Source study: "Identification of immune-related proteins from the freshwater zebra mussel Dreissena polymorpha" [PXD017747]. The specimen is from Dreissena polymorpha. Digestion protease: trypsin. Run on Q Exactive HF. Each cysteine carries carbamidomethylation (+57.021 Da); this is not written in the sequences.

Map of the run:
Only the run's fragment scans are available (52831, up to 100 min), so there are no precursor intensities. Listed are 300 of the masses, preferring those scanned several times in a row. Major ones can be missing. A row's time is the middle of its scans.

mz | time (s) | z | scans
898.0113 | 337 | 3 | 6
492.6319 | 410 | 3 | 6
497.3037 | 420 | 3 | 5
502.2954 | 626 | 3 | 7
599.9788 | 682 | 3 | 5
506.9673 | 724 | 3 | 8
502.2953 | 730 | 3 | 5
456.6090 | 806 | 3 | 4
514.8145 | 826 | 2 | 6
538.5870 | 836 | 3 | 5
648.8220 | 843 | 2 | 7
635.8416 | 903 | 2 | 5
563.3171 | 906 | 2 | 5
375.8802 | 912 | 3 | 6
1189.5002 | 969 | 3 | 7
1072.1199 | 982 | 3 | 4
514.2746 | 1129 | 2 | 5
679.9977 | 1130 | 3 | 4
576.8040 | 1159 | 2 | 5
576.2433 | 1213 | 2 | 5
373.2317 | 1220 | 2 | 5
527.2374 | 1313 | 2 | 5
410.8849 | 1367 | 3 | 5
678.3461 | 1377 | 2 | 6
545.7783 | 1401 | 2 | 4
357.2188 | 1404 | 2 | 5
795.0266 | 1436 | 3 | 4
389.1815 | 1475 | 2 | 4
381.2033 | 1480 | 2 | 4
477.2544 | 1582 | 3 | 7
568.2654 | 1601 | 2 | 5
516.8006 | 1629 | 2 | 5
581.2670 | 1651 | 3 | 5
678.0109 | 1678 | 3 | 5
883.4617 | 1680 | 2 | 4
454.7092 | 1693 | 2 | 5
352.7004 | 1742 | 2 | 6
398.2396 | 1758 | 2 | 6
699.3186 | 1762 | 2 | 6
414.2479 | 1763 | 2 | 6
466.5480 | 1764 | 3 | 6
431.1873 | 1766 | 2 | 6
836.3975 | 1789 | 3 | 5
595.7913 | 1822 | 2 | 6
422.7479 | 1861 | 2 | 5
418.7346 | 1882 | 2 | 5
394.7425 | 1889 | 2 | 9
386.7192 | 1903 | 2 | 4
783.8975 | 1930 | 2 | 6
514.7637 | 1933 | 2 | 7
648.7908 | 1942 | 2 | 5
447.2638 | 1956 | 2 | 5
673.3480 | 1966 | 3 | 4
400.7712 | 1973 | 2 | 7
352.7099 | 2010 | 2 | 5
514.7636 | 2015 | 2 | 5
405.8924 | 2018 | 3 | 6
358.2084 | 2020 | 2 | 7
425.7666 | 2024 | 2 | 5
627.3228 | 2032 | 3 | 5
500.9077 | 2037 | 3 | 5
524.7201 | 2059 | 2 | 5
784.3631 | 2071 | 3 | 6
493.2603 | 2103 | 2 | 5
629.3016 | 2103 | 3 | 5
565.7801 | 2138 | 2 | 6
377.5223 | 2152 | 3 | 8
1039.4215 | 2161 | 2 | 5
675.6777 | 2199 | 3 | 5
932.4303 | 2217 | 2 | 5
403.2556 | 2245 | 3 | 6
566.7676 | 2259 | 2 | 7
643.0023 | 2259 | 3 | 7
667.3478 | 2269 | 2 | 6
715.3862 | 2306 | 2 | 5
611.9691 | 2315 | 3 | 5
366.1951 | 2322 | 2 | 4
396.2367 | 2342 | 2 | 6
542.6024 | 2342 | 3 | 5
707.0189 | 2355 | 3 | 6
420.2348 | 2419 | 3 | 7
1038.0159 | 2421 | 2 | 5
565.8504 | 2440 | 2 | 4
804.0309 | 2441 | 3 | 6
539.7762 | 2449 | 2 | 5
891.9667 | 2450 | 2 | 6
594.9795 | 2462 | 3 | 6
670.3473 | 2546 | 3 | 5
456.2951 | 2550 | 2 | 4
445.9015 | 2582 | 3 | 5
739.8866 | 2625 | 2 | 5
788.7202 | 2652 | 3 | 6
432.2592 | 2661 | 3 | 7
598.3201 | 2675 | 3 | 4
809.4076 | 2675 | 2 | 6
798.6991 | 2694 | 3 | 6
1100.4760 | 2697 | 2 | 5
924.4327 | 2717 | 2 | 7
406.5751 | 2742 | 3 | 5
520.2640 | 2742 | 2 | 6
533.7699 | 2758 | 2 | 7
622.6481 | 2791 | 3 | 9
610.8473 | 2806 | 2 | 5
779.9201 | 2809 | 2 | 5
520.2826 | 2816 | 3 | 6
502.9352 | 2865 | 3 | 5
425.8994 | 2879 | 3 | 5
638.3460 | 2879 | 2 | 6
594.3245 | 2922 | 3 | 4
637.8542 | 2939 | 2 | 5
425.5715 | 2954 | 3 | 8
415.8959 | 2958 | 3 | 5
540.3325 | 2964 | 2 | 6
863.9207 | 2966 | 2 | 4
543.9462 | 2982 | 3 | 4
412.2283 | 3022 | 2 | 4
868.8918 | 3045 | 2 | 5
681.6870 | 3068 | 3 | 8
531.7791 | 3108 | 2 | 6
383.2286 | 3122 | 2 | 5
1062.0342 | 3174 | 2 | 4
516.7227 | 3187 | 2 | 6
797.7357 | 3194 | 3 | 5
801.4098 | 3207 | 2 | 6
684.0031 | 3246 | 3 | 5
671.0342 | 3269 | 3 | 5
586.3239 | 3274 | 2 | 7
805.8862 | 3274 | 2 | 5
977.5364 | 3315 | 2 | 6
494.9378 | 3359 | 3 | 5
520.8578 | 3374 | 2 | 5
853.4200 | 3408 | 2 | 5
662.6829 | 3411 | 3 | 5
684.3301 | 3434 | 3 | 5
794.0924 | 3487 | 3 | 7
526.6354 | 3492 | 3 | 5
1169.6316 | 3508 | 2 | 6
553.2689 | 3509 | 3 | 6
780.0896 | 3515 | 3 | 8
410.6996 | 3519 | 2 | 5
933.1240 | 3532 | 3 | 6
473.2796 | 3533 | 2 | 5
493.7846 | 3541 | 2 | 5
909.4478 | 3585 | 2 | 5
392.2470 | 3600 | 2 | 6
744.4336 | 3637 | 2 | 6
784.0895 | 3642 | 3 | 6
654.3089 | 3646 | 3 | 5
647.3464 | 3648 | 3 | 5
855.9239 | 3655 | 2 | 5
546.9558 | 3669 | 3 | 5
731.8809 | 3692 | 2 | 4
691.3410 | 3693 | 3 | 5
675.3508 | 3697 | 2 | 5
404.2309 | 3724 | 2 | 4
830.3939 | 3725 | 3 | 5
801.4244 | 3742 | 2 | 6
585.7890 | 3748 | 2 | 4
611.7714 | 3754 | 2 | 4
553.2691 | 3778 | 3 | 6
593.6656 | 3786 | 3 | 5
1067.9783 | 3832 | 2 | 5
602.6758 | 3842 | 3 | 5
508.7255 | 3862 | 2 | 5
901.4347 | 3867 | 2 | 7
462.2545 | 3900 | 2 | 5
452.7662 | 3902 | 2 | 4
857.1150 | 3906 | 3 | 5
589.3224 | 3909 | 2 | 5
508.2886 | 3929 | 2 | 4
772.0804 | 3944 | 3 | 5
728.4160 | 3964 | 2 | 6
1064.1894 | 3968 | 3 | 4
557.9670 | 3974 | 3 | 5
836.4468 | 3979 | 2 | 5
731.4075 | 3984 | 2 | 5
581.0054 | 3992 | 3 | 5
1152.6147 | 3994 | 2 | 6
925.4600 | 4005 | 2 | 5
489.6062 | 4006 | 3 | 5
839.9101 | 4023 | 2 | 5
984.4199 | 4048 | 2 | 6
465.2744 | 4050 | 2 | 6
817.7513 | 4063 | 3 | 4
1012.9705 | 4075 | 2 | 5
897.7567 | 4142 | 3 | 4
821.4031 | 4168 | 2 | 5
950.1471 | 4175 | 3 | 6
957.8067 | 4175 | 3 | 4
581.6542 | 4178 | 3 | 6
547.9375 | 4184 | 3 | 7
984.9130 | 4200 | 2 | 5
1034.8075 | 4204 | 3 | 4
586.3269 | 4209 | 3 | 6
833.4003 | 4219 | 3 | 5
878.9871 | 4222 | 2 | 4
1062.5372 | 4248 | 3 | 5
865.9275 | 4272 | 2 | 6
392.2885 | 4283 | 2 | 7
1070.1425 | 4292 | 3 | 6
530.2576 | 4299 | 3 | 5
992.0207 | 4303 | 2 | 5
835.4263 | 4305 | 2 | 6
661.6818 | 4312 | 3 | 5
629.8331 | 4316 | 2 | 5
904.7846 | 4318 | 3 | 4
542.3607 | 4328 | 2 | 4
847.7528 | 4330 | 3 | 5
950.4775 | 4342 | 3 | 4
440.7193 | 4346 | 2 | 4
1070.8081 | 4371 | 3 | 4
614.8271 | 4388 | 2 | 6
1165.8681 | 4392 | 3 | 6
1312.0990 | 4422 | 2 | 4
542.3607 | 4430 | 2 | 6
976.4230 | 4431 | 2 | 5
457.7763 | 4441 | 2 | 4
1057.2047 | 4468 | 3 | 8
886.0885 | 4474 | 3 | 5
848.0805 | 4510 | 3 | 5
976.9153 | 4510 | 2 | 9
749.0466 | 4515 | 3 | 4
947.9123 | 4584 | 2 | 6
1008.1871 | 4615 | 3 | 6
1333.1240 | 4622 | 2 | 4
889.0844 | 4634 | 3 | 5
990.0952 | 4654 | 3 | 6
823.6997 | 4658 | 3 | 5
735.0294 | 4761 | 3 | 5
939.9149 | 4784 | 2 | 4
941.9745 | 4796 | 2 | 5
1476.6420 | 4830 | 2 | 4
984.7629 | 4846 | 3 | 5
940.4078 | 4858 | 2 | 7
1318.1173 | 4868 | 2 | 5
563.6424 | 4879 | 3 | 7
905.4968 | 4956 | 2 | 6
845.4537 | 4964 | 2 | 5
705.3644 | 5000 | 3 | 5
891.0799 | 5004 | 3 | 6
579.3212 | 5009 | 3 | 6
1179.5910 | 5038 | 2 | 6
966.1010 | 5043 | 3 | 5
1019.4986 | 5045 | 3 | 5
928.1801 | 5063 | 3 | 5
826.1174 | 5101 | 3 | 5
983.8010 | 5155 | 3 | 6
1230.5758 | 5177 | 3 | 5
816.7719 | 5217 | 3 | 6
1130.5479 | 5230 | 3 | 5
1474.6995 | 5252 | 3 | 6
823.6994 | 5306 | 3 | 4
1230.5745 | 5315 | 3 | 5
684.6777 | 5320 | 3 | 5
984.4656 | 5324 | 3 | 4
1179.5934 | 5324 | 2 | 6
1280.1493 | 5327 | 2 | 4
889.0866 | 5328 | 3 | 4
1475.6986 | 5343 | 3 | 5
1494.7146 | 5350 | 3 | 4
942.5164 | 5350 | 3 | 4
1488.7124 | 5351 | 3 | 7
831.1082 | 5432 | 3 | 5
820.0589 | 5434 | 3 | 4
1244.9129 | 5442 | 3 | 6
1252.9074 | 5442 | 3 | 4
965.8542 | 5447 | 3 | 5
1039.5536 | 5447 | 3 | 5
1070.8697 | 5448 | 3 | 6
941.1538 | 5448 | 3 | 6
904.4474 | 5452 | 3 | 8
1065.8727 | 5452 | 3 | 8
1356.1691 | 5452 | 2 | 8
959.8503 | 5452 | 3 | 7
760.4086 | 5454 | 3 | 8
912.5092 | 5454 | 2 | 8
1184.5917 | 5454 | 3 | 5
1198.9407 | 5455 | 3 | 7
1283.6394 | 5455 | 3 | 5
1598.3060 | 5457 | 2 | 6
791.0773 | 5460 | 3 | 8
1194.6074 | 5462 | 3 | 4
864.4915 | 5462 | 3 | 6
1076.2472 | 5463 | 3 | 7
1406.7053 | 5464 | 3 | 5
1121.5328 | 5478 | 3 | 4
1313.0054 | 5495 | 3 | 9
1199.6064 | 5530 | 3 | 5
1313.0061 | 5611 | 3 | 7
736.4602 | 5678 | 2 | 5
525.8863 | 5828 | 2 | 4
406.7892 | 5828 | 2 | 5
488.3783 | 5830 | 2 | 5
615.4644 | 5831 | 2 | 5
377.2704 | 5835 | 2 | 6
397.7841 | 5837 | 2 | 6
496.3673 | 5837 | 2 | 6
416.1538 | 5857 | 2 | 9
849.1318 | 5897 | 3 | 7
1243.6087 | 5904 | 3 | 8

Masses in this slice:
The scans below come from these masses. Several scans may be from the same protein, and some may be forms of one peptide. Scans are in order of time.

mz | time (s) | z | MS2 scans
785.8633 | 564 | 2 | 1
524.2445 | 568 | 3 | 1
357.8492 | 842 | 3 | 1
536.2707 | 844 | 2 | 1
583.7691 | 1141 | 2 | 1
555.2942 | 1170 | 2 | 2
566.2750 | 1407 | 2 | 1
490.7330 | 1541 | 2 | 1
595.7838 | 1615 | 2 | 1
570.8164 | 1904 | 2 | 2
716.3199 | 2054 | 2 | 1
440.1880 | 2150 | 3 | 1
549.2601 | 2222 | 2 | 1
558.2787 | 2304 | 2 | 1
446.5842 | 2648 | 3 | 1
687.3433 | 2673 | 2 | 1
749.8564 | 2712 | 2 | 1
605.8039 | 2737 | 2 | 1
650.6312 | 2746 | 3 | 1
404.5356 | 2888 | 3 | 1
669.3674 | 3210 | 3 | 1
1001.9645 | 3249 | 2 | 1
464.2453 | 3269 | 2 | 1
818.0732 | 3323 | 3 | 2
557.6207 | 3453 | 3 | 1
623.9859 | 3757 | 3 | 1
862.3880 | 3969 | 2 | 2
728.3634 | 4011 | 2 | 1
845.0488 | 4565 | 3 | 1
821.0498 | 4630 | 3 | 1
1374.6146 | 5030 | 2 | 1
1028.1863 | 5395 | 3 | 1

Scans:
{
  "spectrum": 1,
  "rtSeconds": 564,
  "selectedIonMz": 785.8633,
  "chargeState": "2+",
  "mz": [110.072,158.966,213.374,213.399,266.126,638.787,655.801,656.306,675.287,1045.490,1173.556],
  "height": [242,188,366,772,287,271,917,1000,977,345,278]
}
Peaks accounted for:
imm. H: 110.072
int(HQ): 266.126
y10++: 655.801
y10++ isotope: 656.306
y5: 675.287
y8: 1045.490
y9: 1173.556
Ranking: {"YPHQNQKPNCER": 0.90}

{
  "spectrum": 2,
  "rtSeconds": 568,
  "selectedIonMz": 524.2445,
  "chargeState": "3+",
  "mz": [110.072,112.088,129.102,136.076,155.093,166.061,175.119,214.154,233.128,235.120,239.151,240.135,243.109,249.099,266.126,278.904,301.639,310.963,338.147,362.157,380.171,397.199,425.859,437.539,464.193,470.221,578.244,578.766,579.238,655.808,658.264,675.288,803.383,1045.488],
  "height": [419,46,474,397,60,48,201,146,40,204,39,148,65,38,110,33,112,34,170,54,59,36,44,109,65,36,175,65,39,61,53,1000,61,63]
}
Same neutral mass as scan 1, in a different charge state and at about the same time. Shared peaks include scan 1's y5, y8 and y10++.
Peaks accounted for:
imm. H: 110.072
imm. R-NH3: 112.088
imm. Y: 136.076
y1: 175.119
a2: 233.128
int(PH): 235.120
int(QN): 243.109
int(HQ): 266.126
y5++: 338.147
b3-H2O: 380.171
y10+++: 437.539
y3: 464.193
y4: 578.244
y9-NH3++: 578.766
y10++: 655.808
y5-NH3: 658.264
y5: 675.288
y6: 803.383
y8: 1045.488
Ranking: {"YPHQNQKPNCER": 0.99}

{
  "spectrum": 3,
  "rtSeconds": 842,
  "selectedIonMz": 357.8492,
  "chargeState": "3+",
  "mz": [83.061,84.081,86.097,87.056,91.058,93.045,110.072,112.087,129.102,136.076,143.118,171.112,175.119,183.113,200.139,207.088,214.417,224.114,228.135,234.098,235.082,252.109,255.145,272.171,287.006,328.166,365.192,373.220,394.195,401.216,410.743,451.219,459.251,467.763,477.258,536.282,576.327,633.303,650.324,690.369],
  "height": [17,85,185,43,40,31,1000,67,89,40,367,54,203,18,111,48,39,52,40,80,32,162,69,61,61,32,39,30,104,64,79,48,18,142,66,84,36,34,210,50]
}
Peaks accounted for:
imm. N: 87.056
imm. H: 110.072
imm. R-NH3: 112.087
imm. Y: 136.076
a2: 143.118
b2: 171.112
y1: 175.119
a3: 200.139
int(HN-CO): 224.114
b3: 228.135
int(HN): 252.109
y2-NH3: 255.145
y2: 272.171
y3: 373.220
y6++: 394.195
y8++: 451.219
y4: 536.282
y5-NH3: 633.303
y5: 650.324
Ranking: {"AVGGHNYTPR": 0.99}

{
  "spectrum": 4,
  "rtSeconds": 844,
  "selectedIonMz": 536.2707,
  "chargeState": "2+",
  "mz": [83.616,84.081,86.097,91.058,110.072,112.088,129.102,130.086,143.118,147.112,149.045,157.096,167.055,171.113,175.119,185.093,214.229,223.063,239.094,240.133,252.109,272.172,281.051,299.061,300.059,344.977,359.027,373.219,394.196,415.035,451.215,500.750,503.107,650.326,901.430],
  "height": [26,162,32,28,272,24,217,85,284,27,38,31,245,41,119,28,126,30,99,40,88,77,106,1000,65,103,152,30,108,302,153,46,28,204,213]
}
The same neutral mass as scan 3, at another charge and at about the same time. Recurring here: scan 3's b2, y1, y2, y3, y5, y6++ and y8++.
Peaks accounted for:
imm. H: 110.072
imm. R-NH3: 112.088
a2: 143.118
b2: 171.113
y1: 175.119
int(GGH): 252.109
y2: 272.172
y3: 373.219
y6++: 394.196
y8++: 451.215
y9++: 500.750
y5: 650.326
y8: 901.430
Ranking: {"AVGGHNYTPR": 0.99}

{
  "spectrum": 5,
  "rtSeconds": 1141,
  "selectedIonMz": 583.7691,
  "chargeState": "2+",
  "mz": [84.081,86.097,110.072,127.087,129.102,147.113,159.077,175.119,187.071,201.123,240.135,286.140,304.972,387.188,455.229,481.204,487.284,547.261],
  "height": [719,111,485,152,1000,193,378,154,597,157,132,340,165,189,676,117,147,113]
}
Peaks accounted for: -
Ranking: no reliable match

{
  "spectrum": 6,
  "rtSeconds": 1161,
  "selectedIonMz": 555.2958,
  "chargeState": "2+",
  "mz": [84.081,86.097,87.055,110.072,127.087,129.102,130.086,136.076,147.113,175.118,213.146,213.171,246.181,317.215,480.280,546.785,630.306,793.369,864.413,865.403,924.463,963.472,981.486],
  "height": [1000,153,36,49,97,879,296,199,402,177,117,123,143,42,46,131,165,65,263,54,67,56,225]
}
Peaks accounted for:
imm. K-NH3: 84.081
y1-H2O: 129.102
y1-NH3: 130.086
imm. Y: 136.076
y1: 147.113
y2: 246.181
y3: 317.215
y4: 480.280
parent-NH3++: 546.785
b6: 630.306
b7: 793.369
b8: 864.413
y8: 924.463
b9: 963.472
y9: 981.486
Ranking: {"KGSEEVYAVK": 0.99}

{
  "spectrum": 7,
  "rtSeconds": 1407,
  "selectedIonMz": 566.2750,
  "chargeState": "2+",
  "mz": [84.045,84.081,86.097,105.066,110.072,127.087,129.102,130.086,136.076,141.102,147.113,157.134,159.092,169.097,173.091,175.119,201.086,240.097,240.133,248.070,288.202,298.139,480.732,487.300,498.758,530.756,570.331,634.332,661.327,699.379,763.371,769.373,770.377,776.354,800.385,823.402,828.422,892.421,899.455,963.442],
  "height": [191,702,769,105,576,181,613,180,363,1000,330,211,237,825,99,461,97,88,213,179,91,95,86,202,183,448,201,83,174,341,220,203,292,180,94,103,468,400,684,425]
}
Peaks accounted for:
imm. E-H2O: 84.045
imm. L/I: 86.097
a2: 141.102
b2: 169.097
int(AE-CO): 173.091
y1: 175.119
int(AE): 201.086
b3: 240.133
y2: 288.202
int(PAE): 298.139
y4: 487.300
y9-CH4SO++: 498.758
y9++: 530.756
y5-CH4SO: 570.331
y5: 634.332
y6-CH4SO: 699.379
y6: 763.371
y7-CH4SO: 828.422
y7: 892.421
y8-CH4SO: 899.455
y8: 963.442
Ranking: {"APAEEM[+15.9949]AQLR": 0.99}

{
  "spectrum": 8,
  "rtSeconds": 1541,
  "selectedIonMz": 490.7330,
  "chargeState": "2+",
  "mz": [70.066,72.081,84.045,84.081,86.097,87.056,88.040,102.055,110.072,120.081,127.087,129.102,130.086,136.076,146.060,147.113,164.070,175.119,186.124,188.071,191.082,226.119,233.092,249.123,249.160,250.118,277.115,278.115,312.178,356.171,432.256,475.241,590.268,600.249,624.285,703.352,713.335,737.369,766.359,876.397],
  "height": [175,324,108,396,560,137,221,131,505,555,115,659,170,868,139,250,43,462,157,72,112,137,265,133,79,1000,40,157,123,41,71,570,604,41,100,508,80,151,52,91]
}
Peaks accounted for:
imm. L/I: 86.097
a1: 87.056
imm. D: 88.040
imm. H: 110.072
imm. Y: 136.076
y1: 175.119
a2: 250.118
b2: 278.115
y2: 312.178
y3: 475.241
y4: 590.268
y5: 703.352
Ranking: {"NYIDYHR": 0.98}

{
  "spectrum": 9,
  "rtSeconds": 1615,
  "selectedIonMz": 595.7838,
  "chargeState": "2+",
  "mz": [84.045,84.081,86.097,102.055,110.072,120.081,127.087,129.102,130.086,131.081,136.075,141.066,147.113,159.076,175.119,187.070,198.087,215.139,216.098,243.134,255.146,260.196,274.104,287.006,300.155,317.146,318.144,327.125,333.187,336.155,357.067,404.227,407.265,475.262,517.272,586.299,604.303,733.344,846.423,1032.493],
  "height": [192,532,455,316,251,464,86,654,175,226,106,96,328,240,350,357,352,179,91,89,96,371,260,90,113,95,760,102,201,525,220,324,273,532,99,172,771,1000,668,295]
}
Peaks accounted for:
imm. E-H2O: 84.045
imm. L/I: 86.097
imm. E: 102.055
a2: 131.081
b2-H2O: 141.066
b2: 159.076
y1: 175.119
int(GE): 187.070
b3-H2O: 198.087
int(EL-CO): 215.139
b3: 216.098
int(EL): 243.134
int(SGE): 274.104
int(GEL): 300.155
b4-H2O: 327.125
y3: 333.187
y4: 404.227
y5: 475.262
y6-H2O: 586.299
y6: 604.303
y7: 733.344
y8: 846.423
y10: 1032.493
Ranking: {"ASGELEEAAGTR": 0.99}

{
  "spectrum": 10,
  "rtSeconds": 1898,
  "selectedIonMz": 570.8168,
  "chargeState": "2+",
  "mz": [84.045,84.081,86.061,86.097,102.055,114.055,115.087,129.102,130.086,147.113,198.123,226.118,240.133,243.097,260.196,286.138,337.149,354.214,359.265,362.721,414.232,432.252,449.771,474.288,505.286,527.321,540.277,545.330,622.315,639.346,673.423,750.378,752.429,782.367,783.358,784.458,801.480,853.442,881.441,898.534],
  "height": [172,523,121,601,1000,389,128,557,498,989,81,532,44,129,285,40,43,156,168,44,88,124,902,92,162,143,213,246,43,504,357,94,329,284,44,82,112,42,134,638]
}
Peaks accounted for:
imm. E-H2O: 84.045
imm. K-NH3: 84.081
a1: 86.061
imm. L/I: 86.097
imm. E: 102.055
b1: 114.055
y1-H2O: 129.102
y1-NH3: 130.086
y1: 147.113
int(PQ-CO): 198.123
int(PQ): 226.118
b2: 243.097
y2: 260.196
int(ADV): 286.138
int(PQK): 354.214
y3: 359.265
int(KADV): 414.232
y8++: 449.771
y4: 474.288
y9-H2O++: 505.286
y5-H2O: 527.321
int(PQKAD): 540.277
y5: 545.330
int(PQKADV): 639.346
y6: 673.423
b7: 782.367
y7-NH3: 784.458
y7: 801.480
a8: 853.442
b8: 881.441
y8: 898.534
Ranking: {"[+42.0106]-AEPQKADVIK": 0.99}

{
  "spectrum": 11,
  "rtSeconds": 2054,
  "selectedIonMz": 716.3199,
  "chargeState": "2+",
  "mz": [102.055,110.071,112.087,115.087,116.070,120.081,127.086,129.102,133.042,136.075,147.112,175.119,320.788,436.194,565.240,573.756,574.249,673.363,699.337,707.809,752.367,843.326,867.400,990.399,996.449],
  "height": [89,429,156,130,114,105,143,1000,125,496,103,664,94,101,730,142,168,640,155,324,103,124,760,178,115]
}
Peaks accounted for:
imm. E: 102.055
imm. R-NH3: 112.087
imm. F: 120.081
imm. C(cam): 133.042
imm. Y: 136.075
y1: 175.119
y3: 436.194
y4: 565.240
y8++: 573.756
parent-NH3++: 707.809
b6: 752.367
y6: 843.326
b7: 867.400
y7: 990.399
b8: 996.449
Ranking: {"LGDRFYDECTR": 0.99}

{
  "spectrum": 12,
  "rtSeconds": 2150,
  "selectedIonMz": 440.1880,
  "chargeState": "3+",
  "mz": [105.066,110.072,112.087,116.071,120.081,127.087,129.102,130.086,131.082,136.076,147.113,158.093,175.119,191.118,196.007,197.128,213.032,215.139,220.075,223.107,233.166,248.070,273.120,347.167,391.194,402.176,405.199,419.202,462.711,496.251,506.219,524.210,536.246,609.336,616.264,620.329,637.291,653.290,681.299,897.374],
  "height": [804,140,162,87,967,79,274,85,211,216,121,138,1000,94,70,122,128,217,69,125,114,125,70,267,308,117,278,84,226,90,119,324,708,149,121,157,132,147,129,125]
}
Peaks accounted for:
imm. R-NH3: 112.087
imm. F: 120.081
y1-NH3: 158.093
y1: 175.119
a2: 220.075
b2: 248.070
y2-NH3: 273.120
y3: 391.194
y6++: 405.199
int(FDR): 419.202
y7++: 462.711
y4: 506.219
y8++: 536.246
y9++: 616.264
y5: 653.290
Ranking: {"SCFDRFDTDR": 0.99}

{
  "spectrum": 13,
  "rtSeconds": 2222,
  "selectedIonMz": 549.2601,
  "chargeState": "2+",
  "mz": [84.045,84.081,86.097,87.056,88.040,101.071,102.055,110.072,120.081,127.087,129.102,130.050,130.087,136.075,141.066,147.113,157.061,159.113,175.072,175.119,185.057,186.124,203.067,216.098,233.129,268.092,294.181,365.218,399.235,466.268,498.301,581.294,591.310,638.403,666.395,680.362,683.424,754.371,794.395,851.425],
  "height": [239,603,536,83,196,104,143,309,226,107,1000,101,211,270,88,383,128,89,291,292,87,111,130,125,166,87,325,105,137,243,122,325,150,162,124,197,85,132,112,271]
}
Peaks accounted for:
imm. K-NH3: 84.081
imm. N: 87.056
a1: 88.040
imm. F: 120.081
y1-H2O: 129.102
y1-NH3: 130.087
y1: 147.113
a2: 175.072
b2-H2O: 185.057
b2: 203.067
y2: 294.181
y3: 365.218
y4: 466.268
y5: 581.294
y6: 680.362
Ranking: {"DSTNVDTAFK": 0.99}

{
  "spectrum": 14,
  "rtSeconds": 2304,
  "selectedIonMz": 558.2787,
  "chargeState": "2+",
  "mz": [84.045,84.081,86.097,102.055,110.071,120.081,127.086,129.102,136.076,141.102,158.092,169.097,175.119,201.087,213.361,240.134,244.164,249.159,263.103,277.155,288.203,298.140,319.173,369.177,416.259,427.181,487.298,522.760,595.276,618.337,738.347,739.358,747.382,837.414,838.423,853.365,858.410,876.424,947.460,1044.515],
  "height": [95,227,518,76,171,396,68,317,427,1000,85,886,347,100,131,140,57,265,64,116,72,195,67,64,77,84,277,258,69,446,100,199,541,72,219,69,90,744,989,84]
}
Compared with scan 7, the neutral mass is about 15.99 Da lighter. Shared peaks include that scan's b2, b3, y1, y2 and y4. Moved by the same mass, divided by the ion's charge: that scan's y5 to 618.337, y6 to 747.382, y7 to 876.424, y8 to 947.460, y9++ to 522.760.
Peaks accounted for:
imm. E-H2O: 84.045
imm. L/I: 86.097
imm. E: 102.055
a2: 141.102
y1-NH3: 158.092
b2: 169.097
y1: 175.119
int(AE): 201.087
b3: 240.134
y2: 288.203
int(PAE): 298.140
b4: 369.177
y3: 416.259
int(PAEE): 427.181
y4: 487.298
y9++: 522.760
y5: 618.337
y6: 747.382
y7-H2O: 858.410
y7: 876.424
y8: 947.460
y9: 1044.515
Ranking: {"APAEEMAQLR": 0.99}

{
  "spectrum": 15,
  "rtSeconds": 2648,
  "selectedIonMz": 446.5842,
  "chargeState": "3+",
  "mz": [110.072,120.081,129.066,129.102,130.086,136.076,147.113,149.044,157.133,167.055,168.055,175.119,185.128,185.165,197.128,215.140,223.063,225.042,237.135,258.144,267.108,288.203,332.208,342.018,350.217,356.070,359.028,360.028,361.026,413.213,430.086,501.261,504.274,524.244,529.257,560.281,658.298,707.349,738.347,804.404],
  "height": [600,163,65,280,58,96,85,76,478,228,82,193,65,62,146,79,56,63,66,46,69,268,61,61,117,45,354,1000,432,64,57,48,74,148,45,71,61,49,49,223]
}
Peaks accounted for:
imm. H: 110.072
imm. F: 120.081
y1-H2O: 129.102
y1-NH3: 130.086
y1: 147.113
a2: 157.133
b2: 185.128
y2-H2O: 258.144
int(LVH): 350.217
y3: 413.213
int(HPFF): 529.257
y4: 560.281
int(PFFHE): 658.298
y5: 707.349
y6: 804.404
Ranking: {"AILVHPFFHEK": 0.99}

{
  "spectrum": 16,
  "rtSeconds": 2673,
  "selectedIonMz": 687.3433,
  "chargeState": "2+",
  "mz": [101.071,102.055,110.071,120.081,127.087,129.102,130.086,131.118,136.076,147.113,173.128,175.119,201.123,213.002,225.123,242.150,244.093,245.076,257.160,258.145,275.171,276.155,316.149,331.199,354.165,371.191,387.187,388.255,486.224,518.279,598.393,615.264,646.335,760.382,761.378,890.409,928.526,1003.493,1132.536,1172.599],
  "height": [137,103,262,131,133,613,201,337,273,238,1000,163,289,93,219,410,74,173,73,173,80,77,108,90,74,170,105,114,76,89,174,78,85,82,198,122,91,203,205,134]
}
Peaks accounted for:
imm. Q: 101.071
imm. E: 102.055
y1-H2O: 129.102
y1-NH3: 130.086
y1: 147.113
b2-NH3: 225.123
b2: 242.150
y2-H2O: 258.145
y2: 276.155
b3-NH3: 354.165
b3: 371.191
y3-H2O: 387.187
y4: 518.279
y5: 646.335
y7: 890.409
y8: 1003.493
y9: 1132.536
Ranking: {"LQELEDQIEEK": 0.99}

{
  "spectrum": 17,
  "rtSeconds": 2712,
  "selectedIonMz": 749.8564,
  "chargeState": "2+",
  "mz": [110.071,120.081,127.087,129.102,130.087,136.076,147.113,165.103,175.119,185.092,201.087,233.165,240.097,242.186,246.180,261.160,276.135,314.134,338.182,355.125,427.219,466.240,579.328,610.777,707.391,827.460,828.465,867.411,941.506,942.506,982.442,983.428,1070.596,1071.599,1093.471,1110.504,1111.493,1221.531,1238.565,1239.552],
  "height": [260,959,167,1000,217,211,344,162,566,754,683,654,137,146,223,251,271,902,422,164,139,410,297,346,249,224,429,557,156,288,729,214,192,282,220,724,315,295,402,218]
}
Peaks accounted for:
imm. F: 120.081
imm. Y: 136.076
y1: 175.119
a2: 233.165
b2: 261.160
int(FQ): 276.135
y2: 338.182
y3: 466.240
y4: 579.328
y9-H2O++: 610.777
y5: 707.391
y6: 867.411
y7: 982.442
y8-NH3: 1093.471
y8: 1110.504
y9-NH3: 1221.531
y9: 1238.565
Ranking: {"IFQQDCQLQYR": 0.99}

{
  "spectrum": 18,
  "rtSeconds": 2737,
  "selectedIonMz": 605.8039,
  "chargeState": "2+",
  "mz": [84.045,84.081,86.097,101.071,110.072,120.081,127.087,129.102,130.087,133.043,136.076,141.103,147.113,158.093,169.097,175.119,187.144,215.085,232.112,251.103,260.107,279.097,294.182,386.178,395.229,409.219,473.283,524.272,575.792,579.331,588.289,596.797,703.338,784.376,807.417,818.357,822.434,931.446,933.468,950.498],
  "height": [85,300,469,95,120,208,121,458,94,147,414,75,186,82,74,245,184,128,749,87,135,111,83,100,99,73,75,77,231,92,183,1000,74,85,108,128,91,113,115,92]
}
Peaks accounted for:
imm. E-H2O: 84.045
imm. K-NH3: 84.081
imm. L/I: 86.097
imm. Q: 101.071
imm. F: 120.081
y1-H2O: 129.102
y1-NH3: 130.087
a1: 133.043
y1: 147.113
a2: 232.112
b2: 260.107
y2: 294.182
y3: 395.229
y4: 524.272
y7: 822.434
y8-NH3: 933.468
y8: 950.498
Ranking: {"CVQNAIETFK isolated at M+1": 0.99}

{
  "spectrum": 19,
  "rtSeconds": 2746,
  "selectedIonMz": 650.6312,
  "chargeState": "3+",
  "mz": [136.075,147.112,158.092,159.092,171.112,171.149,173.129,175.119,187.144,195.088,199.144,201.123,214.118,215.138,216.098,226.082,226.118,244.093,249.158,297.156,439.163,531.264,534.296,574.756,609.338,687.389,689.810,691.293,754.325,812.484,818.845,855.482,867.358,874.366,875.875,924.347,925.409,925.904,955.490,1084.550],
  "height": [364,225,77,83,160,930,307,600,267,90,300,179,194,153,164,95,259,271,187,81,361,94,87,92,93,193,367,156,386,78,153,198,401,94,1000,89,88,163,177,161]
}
Peaks accounted for:
y1-NH3: 158.092
imm. W: 159.092
a2: 171.149
y1: 175.119
b2: 199.144
int(VN): 214.118
int(NE-CO): 216.098
int(NE-H2O): 226.082
int(NE): 244.093
y5: 531.264
y9++: 574.756
y11++: 689.810
y6: 691.293
y12++: 754.325
y13++: 818.845
y14-NH3++: 867.358
y14++: 875.875
y15++: 925.409
y15++ isotope: 925.904
Ranking: {"VVNEEMVRDWCGQNGR isolated at M+1": 0.99}

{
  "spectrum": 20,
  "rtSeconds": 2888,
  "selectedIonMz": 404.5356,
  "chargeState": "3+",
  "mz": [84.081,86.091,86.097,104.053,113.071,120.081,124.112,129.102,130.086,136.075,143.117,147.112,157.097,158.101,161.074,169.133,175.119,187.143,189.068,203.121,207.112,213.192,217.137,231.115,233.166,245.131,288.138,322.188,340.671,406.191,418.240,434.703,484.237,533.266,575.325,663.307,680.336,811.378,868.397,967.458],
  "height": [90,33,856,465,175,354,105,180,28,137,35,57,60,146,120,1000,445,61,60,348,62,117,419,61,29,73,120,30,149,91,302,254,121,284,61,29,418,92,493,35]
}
Peaks accounted for:
imm. K-NH3: 84.081
imm. L/I: 86.097
imm. M: 104.053
imm. F: 120.081
int(VG-CO): 129.102
int(VG): 157.097
int(GM-CO): 161.074
y1: 175.119
int(GM): 189.068
int(MV-CO): 203.121
a2: 217.137
int(MV): 231.115
b2: 245.131
int(MVG): 288.138
y5++: 340.671
y6++: 406.191
y3: 418.240
y7++: 434.703
y8++: 484.237
y4: 533.266
y5-NH3: 663.307
y5: 680.336
y6: 811.378
y7: 868.397
y8: 967.458
Ranking: {"LMVGMFDKDR": 0.99}

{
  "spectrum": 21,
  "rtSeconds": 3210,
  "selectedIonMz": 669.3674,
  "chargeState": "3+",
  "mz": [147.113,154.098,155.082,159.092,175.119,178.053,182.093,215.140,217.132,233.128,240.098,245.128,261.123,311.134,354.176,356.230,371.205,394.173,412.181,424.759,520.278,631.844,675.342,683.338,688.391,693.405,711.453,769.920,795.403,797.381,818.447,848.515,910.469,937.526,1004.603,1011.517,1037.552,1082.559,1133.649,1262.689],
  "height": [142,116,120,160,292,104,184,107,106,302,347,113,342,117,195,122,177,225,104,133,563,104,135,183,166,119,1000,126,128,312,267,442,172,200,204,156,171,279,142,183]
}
Peaks accounted for: -
Ranking: unknown

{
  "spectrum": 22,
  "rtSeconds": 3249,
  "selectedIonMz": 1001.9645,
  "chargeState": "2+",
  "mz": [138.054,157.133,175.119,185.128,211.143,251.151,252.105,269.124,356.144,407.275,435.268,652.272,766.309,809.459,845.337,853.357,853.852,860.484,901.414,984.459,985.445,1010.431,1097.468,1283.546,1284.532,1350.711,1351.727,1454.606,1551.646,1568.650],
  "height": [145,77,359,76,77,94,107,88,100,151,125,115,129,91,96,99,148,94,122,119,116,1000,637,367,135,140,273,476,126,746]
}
Peaks accounted for:
a2: 157.133
y1: 175.119
b2: 185.128
int(LH): 251.151
a4: 407.275
b4: 435.268
y5: 652.272
y6: 766.309
y14++: 853.357
y14++ isotope: 853.852
y8: 1010.431
y9: 1097.468
y10: 1283.546
y12: 1454.606
y13-NH3: 1551.646
y13: 1568.650
Ranking: {"LALHNGNWSPFNSETCR": 0.99}

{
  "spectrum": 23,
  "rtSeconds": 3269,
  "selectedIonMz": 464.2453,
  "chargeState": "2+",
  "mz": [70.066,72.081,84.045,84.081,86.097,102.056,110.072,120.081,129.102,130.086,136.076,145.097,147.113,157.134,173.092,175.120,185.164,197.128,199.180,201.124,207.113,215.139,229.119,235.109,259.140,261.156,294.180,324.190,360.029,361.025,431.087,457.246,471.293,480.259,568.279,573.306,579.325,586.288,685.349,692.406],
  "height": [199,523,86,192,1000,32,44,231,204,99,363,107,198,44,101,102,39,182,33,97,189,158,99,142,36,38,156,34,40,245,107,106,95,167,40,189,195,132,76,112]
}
Peaks accounted for:
imm. V: 72.081
imm. E-H2O: 84.045
imm. K-NH3: 84.081
imm. L/I: 86.097
a1: 102.056
imm. F: 120.081
y1-H2O: 129.102
y1-NH3: 130.086
imm. Y: 136.076
y1: 147.113
int(VE-CO): 201.124
a2: 215.139
int(VE): 229.119
y2: 294.180
b3-H2O: 324.190
y3: 457.246
y4-H2O: 568.279
y4: 586.288
y5: 685.349
Ranking: {"ELVEYFK": 0.98}

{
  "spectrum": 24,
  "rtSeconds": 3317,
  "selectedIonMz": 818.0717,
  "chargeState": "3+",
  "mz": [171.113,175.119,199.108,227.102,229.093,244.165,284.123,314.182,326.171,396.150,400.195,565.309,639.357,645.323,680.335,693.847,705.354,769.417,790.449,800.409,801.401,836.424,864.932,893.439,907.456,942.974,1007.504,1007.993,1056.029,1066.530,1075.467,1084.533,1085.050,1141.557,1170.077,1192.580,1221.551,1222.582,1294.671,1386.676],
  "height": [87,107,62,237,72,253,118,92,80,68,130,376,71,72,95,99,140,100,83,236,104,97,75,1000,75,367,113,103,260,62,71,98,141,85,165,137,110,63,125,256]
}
Peaks accounted for:
b2: 171.113
y1: 175.119
int(PE-CO): 199.108
int(PE): 227.102
int(GGGG): 229.093
int(GPE): 284.123
int(PEV): 326.171
int(GEGR): 400.195
y4: 565.309
y12++: 645.323
y5: 680.335
y13++: 693.847
y15++: 800.409
y7: 836.424
y16++: 864.932
y17++: 893.439
y8: 907.456
y18++: 942.974
y19++: 1007.504
y20++: 1056.029
b12: 1066.530
y21++: 1084.533
y23++: 1141.557
y24++: 1170.077
y11: 1192.580
y13: 1386.676
Ranking: {"LGGGGPEVGEGRPPPGMAGVDIYNR": 0.99}

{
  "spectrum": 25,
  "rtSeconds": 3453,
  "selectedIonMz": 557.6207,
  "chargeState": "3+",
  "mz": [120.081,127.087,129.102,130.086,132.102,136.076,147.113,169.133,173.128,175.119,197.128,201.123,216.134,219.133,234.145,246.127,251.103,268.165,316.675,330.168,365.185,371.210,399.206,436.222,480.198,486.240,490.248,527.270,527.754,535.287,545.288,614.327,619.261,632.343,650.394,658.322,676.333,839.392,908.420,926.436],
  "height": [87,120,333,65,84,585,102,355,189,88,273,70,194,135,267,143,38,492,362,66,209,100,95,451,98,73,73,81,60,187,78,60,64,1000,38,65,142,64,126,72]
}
Peaks accounted for:
y1-H2O: 129.102
y1-NH3: 130.086
imm. Y: 136.076
y1: 147.113
int(PV-CO): 169.133
int(SI-CO): 173.128
int(PV): 197.128
int(SI): 201.123
b2: 216.134
y2: 234.145
int(YS): 251.103
int(PVA): 268.165
y6++: 316.675
int(LES): 330.168
y3: 365.185
int(PVAM): 399.206
y4: 436.222
int(PVAMS): 486.240
y5: 535.287
b5: 545.288
y6-H2O: 614.327
y6: 632.343
b6-H2O: 658.322
b6: 676.333
b7: 839.392
b8-H2O: 908.420
b8: 926.436
Ranking: {"SKLESMYSIPVAMSK": 0.99}

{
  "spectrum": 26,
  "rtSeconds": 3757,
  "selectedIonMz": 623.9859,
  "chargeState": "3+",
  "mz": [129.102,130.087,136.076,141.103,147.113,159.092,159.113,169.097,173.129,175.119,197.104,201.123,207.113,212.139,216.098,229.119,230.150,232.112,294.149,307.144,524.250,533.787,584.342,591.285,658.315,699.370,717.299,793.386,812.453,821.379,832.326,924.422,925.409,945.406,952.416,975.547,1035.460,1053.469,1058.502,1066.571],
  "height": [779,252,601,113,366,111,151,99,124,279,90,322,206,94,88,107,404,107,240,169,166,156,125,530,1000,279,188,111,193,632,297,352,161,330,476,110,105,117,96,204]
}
Peaks accounted for:
y1-H2O: 129.102
y1-NH3: 130.087
y1: 147.113
a2: 201.123
b2: 229.119
y2: 307.144
b6: 699.370
y6: 717.299
b7: 812.453
y7: 832.326
y8: 945.406
y9: 1058.502
Ranking: {"DLKLDNILLDSEGHCK": 0.99}

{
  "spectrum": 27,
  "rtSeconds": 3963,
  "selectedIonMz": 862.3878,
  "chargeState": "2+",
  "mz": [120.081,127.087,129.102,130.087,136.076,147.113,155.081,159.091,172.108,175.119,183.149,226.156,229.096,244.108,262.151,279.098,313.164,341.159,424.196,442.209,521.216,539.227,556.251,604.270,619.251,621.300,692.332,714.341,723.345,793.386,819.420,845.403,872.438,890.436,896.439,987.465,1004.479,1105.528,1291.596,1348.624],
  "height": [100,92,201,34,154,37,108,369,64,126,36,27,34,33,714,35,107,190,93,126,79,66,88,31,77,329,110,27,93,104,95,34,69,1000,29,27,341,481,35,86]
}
Peaks accounted for:
imm. F: 120.081
int(PG-CO): 127.087
imm. Y: 136.076
int(PG): 155.081
imm. W: 159.091
y1: 175.119
int(GW): 244.108
y2: 262.151
b2: 279.098
int(PGW): 341.159
int(PGWT): 442.209
int(PGWTN): 556.251
y5-NH3: 604.270
b5: 619.251
y5: 621.300
y6: 692.332
y13-H2O++: 714.341
y13++: 723.345
y7: 793.386
y8: 890.436
y9: 1004.479
y10: 1105.528
y11: 1291.596
y12: 1348.624
Ranking: {"YDPGWTNPTAPFDSR": 0.99}

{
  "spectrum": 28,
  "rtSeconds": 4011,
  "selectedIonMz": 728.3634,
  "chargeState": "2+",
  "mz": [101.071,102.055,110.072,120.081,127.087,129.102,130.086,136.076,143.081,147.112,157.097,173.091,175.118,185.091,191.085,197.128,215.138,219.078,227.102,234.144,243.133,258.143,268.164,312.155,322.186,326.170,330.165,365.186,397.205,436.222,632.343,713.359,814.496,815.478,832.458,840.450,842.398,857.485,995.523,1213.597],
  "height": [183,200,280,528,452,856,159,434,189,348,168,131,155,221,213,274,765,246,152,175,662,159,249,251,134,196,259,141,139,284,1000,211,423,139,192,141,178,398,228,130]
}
Compared with scan 25, this peptide measures about 215.13 Da lighter. Recurring here: that scan's y1, y2, y3, y4 and y6. Shifted by that mass: that scan's b5 to 330.165 (b3 here).
Peaks accounted for:
imm. E: 102.055
y1-H2O: 129.102
y1-NH3: 130.086
imm. Y: 136.076
y1: 147.112
int(SM-CO): 191.085
int(PV): 197.128
a2: 215.138
int(SM): 219.078
y2: 234.144
b2: 243.133
int(PVA): 268.164
b3-H2O: 312.155
b3: 330.165
y3: 365.186
y4: 436.222
y6: 632.343
y8: 832.458
y9: 995.523
y11: 1213.597
Ranking: {"LESMYSIPVAMSK": 0.99}

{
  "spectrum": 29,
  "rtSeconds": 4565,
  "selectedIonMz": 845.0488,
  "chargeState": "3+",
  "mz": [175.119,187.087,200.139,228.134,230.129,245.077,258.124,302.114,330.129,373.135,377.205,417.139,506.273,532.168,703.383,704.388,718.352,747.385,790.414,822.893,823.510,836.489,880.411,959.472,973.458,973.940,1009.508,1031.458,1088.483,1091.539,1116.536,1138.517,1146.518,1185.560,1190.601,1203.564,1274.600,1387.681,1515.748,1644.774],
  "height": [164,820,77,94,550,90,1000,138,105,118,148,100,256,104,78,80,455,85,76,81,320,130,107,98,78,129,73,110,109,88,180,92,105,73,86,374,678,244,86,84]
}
Peaks accounted for:
a2: 230.129
int(DE): 245.077
b2: 258.124
int(DW): 302.114
int(VDD): 330.129
int(DEQ): 373.135
y3: 377.205
int(DDW): 417.139
int(DDWD): 532.168
y14++: 822.893
y15++: 880.411
y16++: 973.458
y18++: 1088.483
y9: 1116.536
y10-H2O: 1185.560
y10: 1203.564
y11: 1274.600
y12: 1387.681
y13: 1515.748
y14: 1644.774
Ranking: {"AWVDDWDEQIASGTFRYDTEK isolated at M+1": 0.99}

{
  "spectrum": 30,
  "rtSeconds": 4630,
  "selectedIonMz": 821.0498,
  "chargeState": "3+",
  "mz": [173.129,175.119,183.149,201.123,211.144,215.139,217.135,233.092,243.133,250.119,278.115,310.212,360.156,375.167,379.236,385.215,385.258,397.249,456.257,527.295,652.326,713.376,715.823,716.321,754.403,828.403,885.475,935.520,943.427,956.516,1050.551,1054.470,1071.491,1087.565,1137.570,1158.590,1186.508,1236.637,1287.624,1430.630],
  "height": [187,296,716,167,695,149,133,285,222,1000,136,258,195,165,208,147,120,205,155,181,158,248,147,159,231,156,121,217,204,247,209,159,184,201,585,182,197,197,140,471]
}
Peaks accounted for:
a2: 250.119
b2: 278.115
int(PIV): 310.212
int(DPF): 360.156
b3: 375.167
y3: 385.215
y4: 456.257
y5: 527.295
y6: 713.376
y12++: 715.823
y12++ isotope: 716.321
y7: 828.403
y8: 943.427
y9-NH3: 1054.470
y9: 1071.491
y10: 1186.508
y12: 1430.630
Ranking: {"NYPIVSIEDPFDQDDWAAHTK": 0.75, "other": 0.25}

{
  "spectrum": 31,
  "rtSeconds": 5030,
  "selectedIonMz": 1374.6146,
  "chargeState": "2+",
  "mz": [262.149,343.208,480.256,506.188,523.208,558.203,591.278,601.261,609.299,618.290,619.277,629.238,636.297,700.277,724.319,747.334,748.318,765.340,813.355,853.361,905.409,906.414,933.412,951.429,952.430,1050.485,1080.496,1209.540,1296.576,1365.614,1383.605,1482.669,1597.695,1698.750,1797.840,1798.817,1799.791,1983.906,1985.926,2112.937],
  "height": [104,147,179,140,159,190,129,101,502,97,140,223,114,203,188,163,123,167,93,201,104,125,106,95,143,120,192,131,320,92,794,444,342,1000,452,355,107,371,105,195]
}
Peaks accounted for:
y2: 262.149
y4: 480.256
b5-NH3: 506.188
b5: 523.208
y5-H2O: 591.278
y5: 609.299
b6-H2O: 618.290
b6-NH3: 619.277
b6: 636.297
y6: 724.319
b7-H2O: 747.334
b7-NH3: 748.318
b7: 765.340
y7: 853.361
b8-H2O: 933.412
b8: 951.429
y8: 952.430
b9: 1050.485
y9: 1080.496
y10: 1209.540
y11: 1296.576
b12: 1365.614
y12: 1383.605
y13: 1482.669
y14: 1597.695
y15: 1698.750
y16: 1797.840
y17: 1983.906
y18: 2112.937
Ranking: {"SGTNYLEWVTDVSSEQVEDEAFSR": 0.99}

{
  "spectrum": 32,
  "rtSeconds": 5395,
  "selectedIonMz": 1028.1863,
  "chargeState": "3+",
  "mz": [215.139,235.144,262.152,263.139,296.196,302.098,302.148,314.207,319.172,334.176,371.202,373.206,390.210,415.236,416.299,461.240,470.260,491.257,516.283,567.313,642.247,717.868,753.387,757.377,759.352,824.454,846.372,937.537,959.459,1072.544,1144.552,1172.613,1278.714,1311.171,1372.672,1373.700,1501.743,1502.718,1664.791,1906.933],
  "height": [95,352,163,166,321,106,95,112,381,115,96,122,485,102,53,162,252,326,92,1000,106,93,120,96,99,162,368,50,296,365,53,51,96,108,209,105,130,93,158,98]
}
Peaks accounted for:
b2: 215.139
b3-H2O: 296.196
int(PGF): 302.148
b3: 314.207
y3: 371.202
int(PGFI): 415.236
b4: 461.240
int(PGFIT): 516.283
y6: 759.352
y7: 846.372
y8: 959.459
y9: 1072.544
y23++: 1311.171
y12: 1372.672
y13: 1501.743
y14: 1664.791
Ranking: {"LTVM[+15.9949]PGFITSILQYESNVLLSCDISHK isolated at M+1": 0.45, "LTVM[+15.9949]PGFITSILQ[+0.9840]YESNVLLSCDISHK": 0.40}

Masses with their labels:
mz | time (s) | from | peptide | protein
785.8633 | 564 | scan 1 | YPHQNQKPNCER | Uncharacterized protein (A0A9D4HFJ8)
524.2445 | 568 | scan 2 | YPHQNQKPNCER | Uncharacterized protein (A0A9D4HFJ8)
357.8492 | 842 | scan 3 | AVGGHNYTPR | Piwi (A0A9D4J1P3)
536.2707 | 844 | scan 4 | AVGGHNYTPR | Piwi (A0A9D4J1P3)
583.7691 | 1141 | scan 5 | unknown | -
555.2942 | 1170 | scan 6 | KGSEEVYAVK | Protein kinase C (A0A9D4L651)
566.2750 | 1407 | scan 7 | APAEEM[+15.9949]AQLR | Piwi (A0A9D4J1P3)
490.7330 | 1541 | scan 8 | NYIDYHR | Uncharacterized protein (A0A9D4HFJ8)
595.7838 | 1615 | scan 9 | ASGELEEAAGTR | Protein kinase C (A0A9D4L651)
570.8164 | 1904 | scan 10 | [+42.0106]-AEPQKADVIK | Uncharacterized protein (A0A9D4HFJ8)
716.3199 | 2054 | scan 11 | LGDRFYDECTR | Piwi (A0A9D4J1P3)
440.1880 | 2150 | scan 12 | SCFDRFDTDR | Peflin (A0A9D4LMS8)
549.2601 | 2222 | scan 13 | DSTNVDTAFK | small monomeric GTPase (A0A9D4K550)
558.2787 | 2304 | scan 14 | APAEEMAQLR | Piwi (A0A9D4J1P3)
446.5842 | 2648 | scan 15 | AILVHPFFHEK | Protein kinase C (A0A9D4L651)
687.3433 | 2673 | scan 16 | LQELEDQIEEK | small monomeric GTPase (A0A9D4K550)
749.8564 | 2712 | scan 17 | IFQQDCQLQYR | Piwi (A0A9D4J1P3)
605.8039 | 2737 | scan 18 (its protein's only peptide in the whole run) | CVQNAIETFK isolated at M+1 | GB1/RHD3-type G domain-containing protein (A0A9D4L928) (rests on one peptide)
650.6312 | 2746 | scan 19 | VVNEEMVRDWCGQNGR isolated at M+1 | small monomeric GTPase (A0A9D4K550)
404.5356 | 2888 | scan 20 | LMVGMFDKDR | Peflin (A0A9D4LMS8)
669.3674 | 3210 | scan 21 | unknown | -
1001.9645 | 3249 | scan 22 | LALHNGNWSPFNSETCR | Peflin (A0A9D4LMS8)
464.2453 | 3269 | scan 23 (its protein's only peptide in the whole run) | ELVEYFK | GB1/RHD3-type G domain-containing protein (A0A9D4L928) (rests on one peptide)
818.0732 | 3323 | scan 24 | LGGGGPEVGEGRPPPGMAGVDIYNR | Piwi (A0A9D4J1P3)
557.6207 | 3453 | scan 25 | SKLESMYSIPVAMSK | Uncharacterized protein (A0A9D4HFJ8)
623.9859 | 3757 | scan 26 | DLKLDNILLDSEGHCK | Protein kinase C (A0A9D4L651)
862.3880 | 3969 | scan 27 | YDPGWTNPTAPFDSR | Uncharacterized protein (A0A9D4HFJ8)
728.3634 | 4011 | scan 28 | LESMYSIPVAMSK | Uncharacterized protein (A0A9D4HFJ8)
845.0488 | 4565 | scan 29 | AWVDDWDEQIASGTFRYDTEK isolated at M+1 | Uncharacterized protein (A0A9D4HFJ8)
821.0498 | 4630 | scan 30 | NYPIVSIEDPFDQDDWAAHTK (uncertain) | -
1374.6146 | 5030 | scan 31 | SGTNYLEWVTDVSSEQVEDEAFSR | Uncharacterized protein (A0A9D4HFJ8)
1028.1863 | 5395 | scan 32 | LTVM[+15.9949]PGFITSILQYESNVLLSCDISHK isolated at M+1 (uncertain) | Piwi (A0A9D4J1P3)

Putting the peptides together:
- Scans 1, 2, 8, 10, 25, 27, 28, 29 and 31: 8 peptides of Uncharacterized protein (DPMN_060103, A0A9D4HFJ8). These scans cover residues 2-26, 45-102 and 128-148 of its 148 residues.
- Scans 3, 4, 7, 11, 14, 17, 24 and 32: 6 peptides of Piwi (DPMN_150059, A0A9D4J1P3). These scans cover residues 100-134, 314-340, 358-368, 528-538 and 793-802 of its 929 residues.
- Scans 6, 9, 15 and 26: 4 peptides of Protein kinase C (DPMN_093757, A0A9D4L651). These scans cover residues 225-236, 406-415, 510-525 and 639-649 of its 729 residues.
- Scans 12, 20 and 22: 3 peptides of Peflin (DPMN_024587, A0A9D4LMS8). These scans cover residues 155-181 and 202-211 of its 297 residues.
- Scans 13, 16 and 19: 3 peptides of small monomeric GTPase (DPMN_106531, A0A9D4K550). These scans cover residues 149-164, 174-183 and 189-199 of its 220 residues.
- Scans 18 and 23: 2 peptides of GB1/RHD3-type G domain-containing protein (DPMN_096075, A0A9D4L928). These scans cover residues 313-319 and 383-392 of its 534 residues.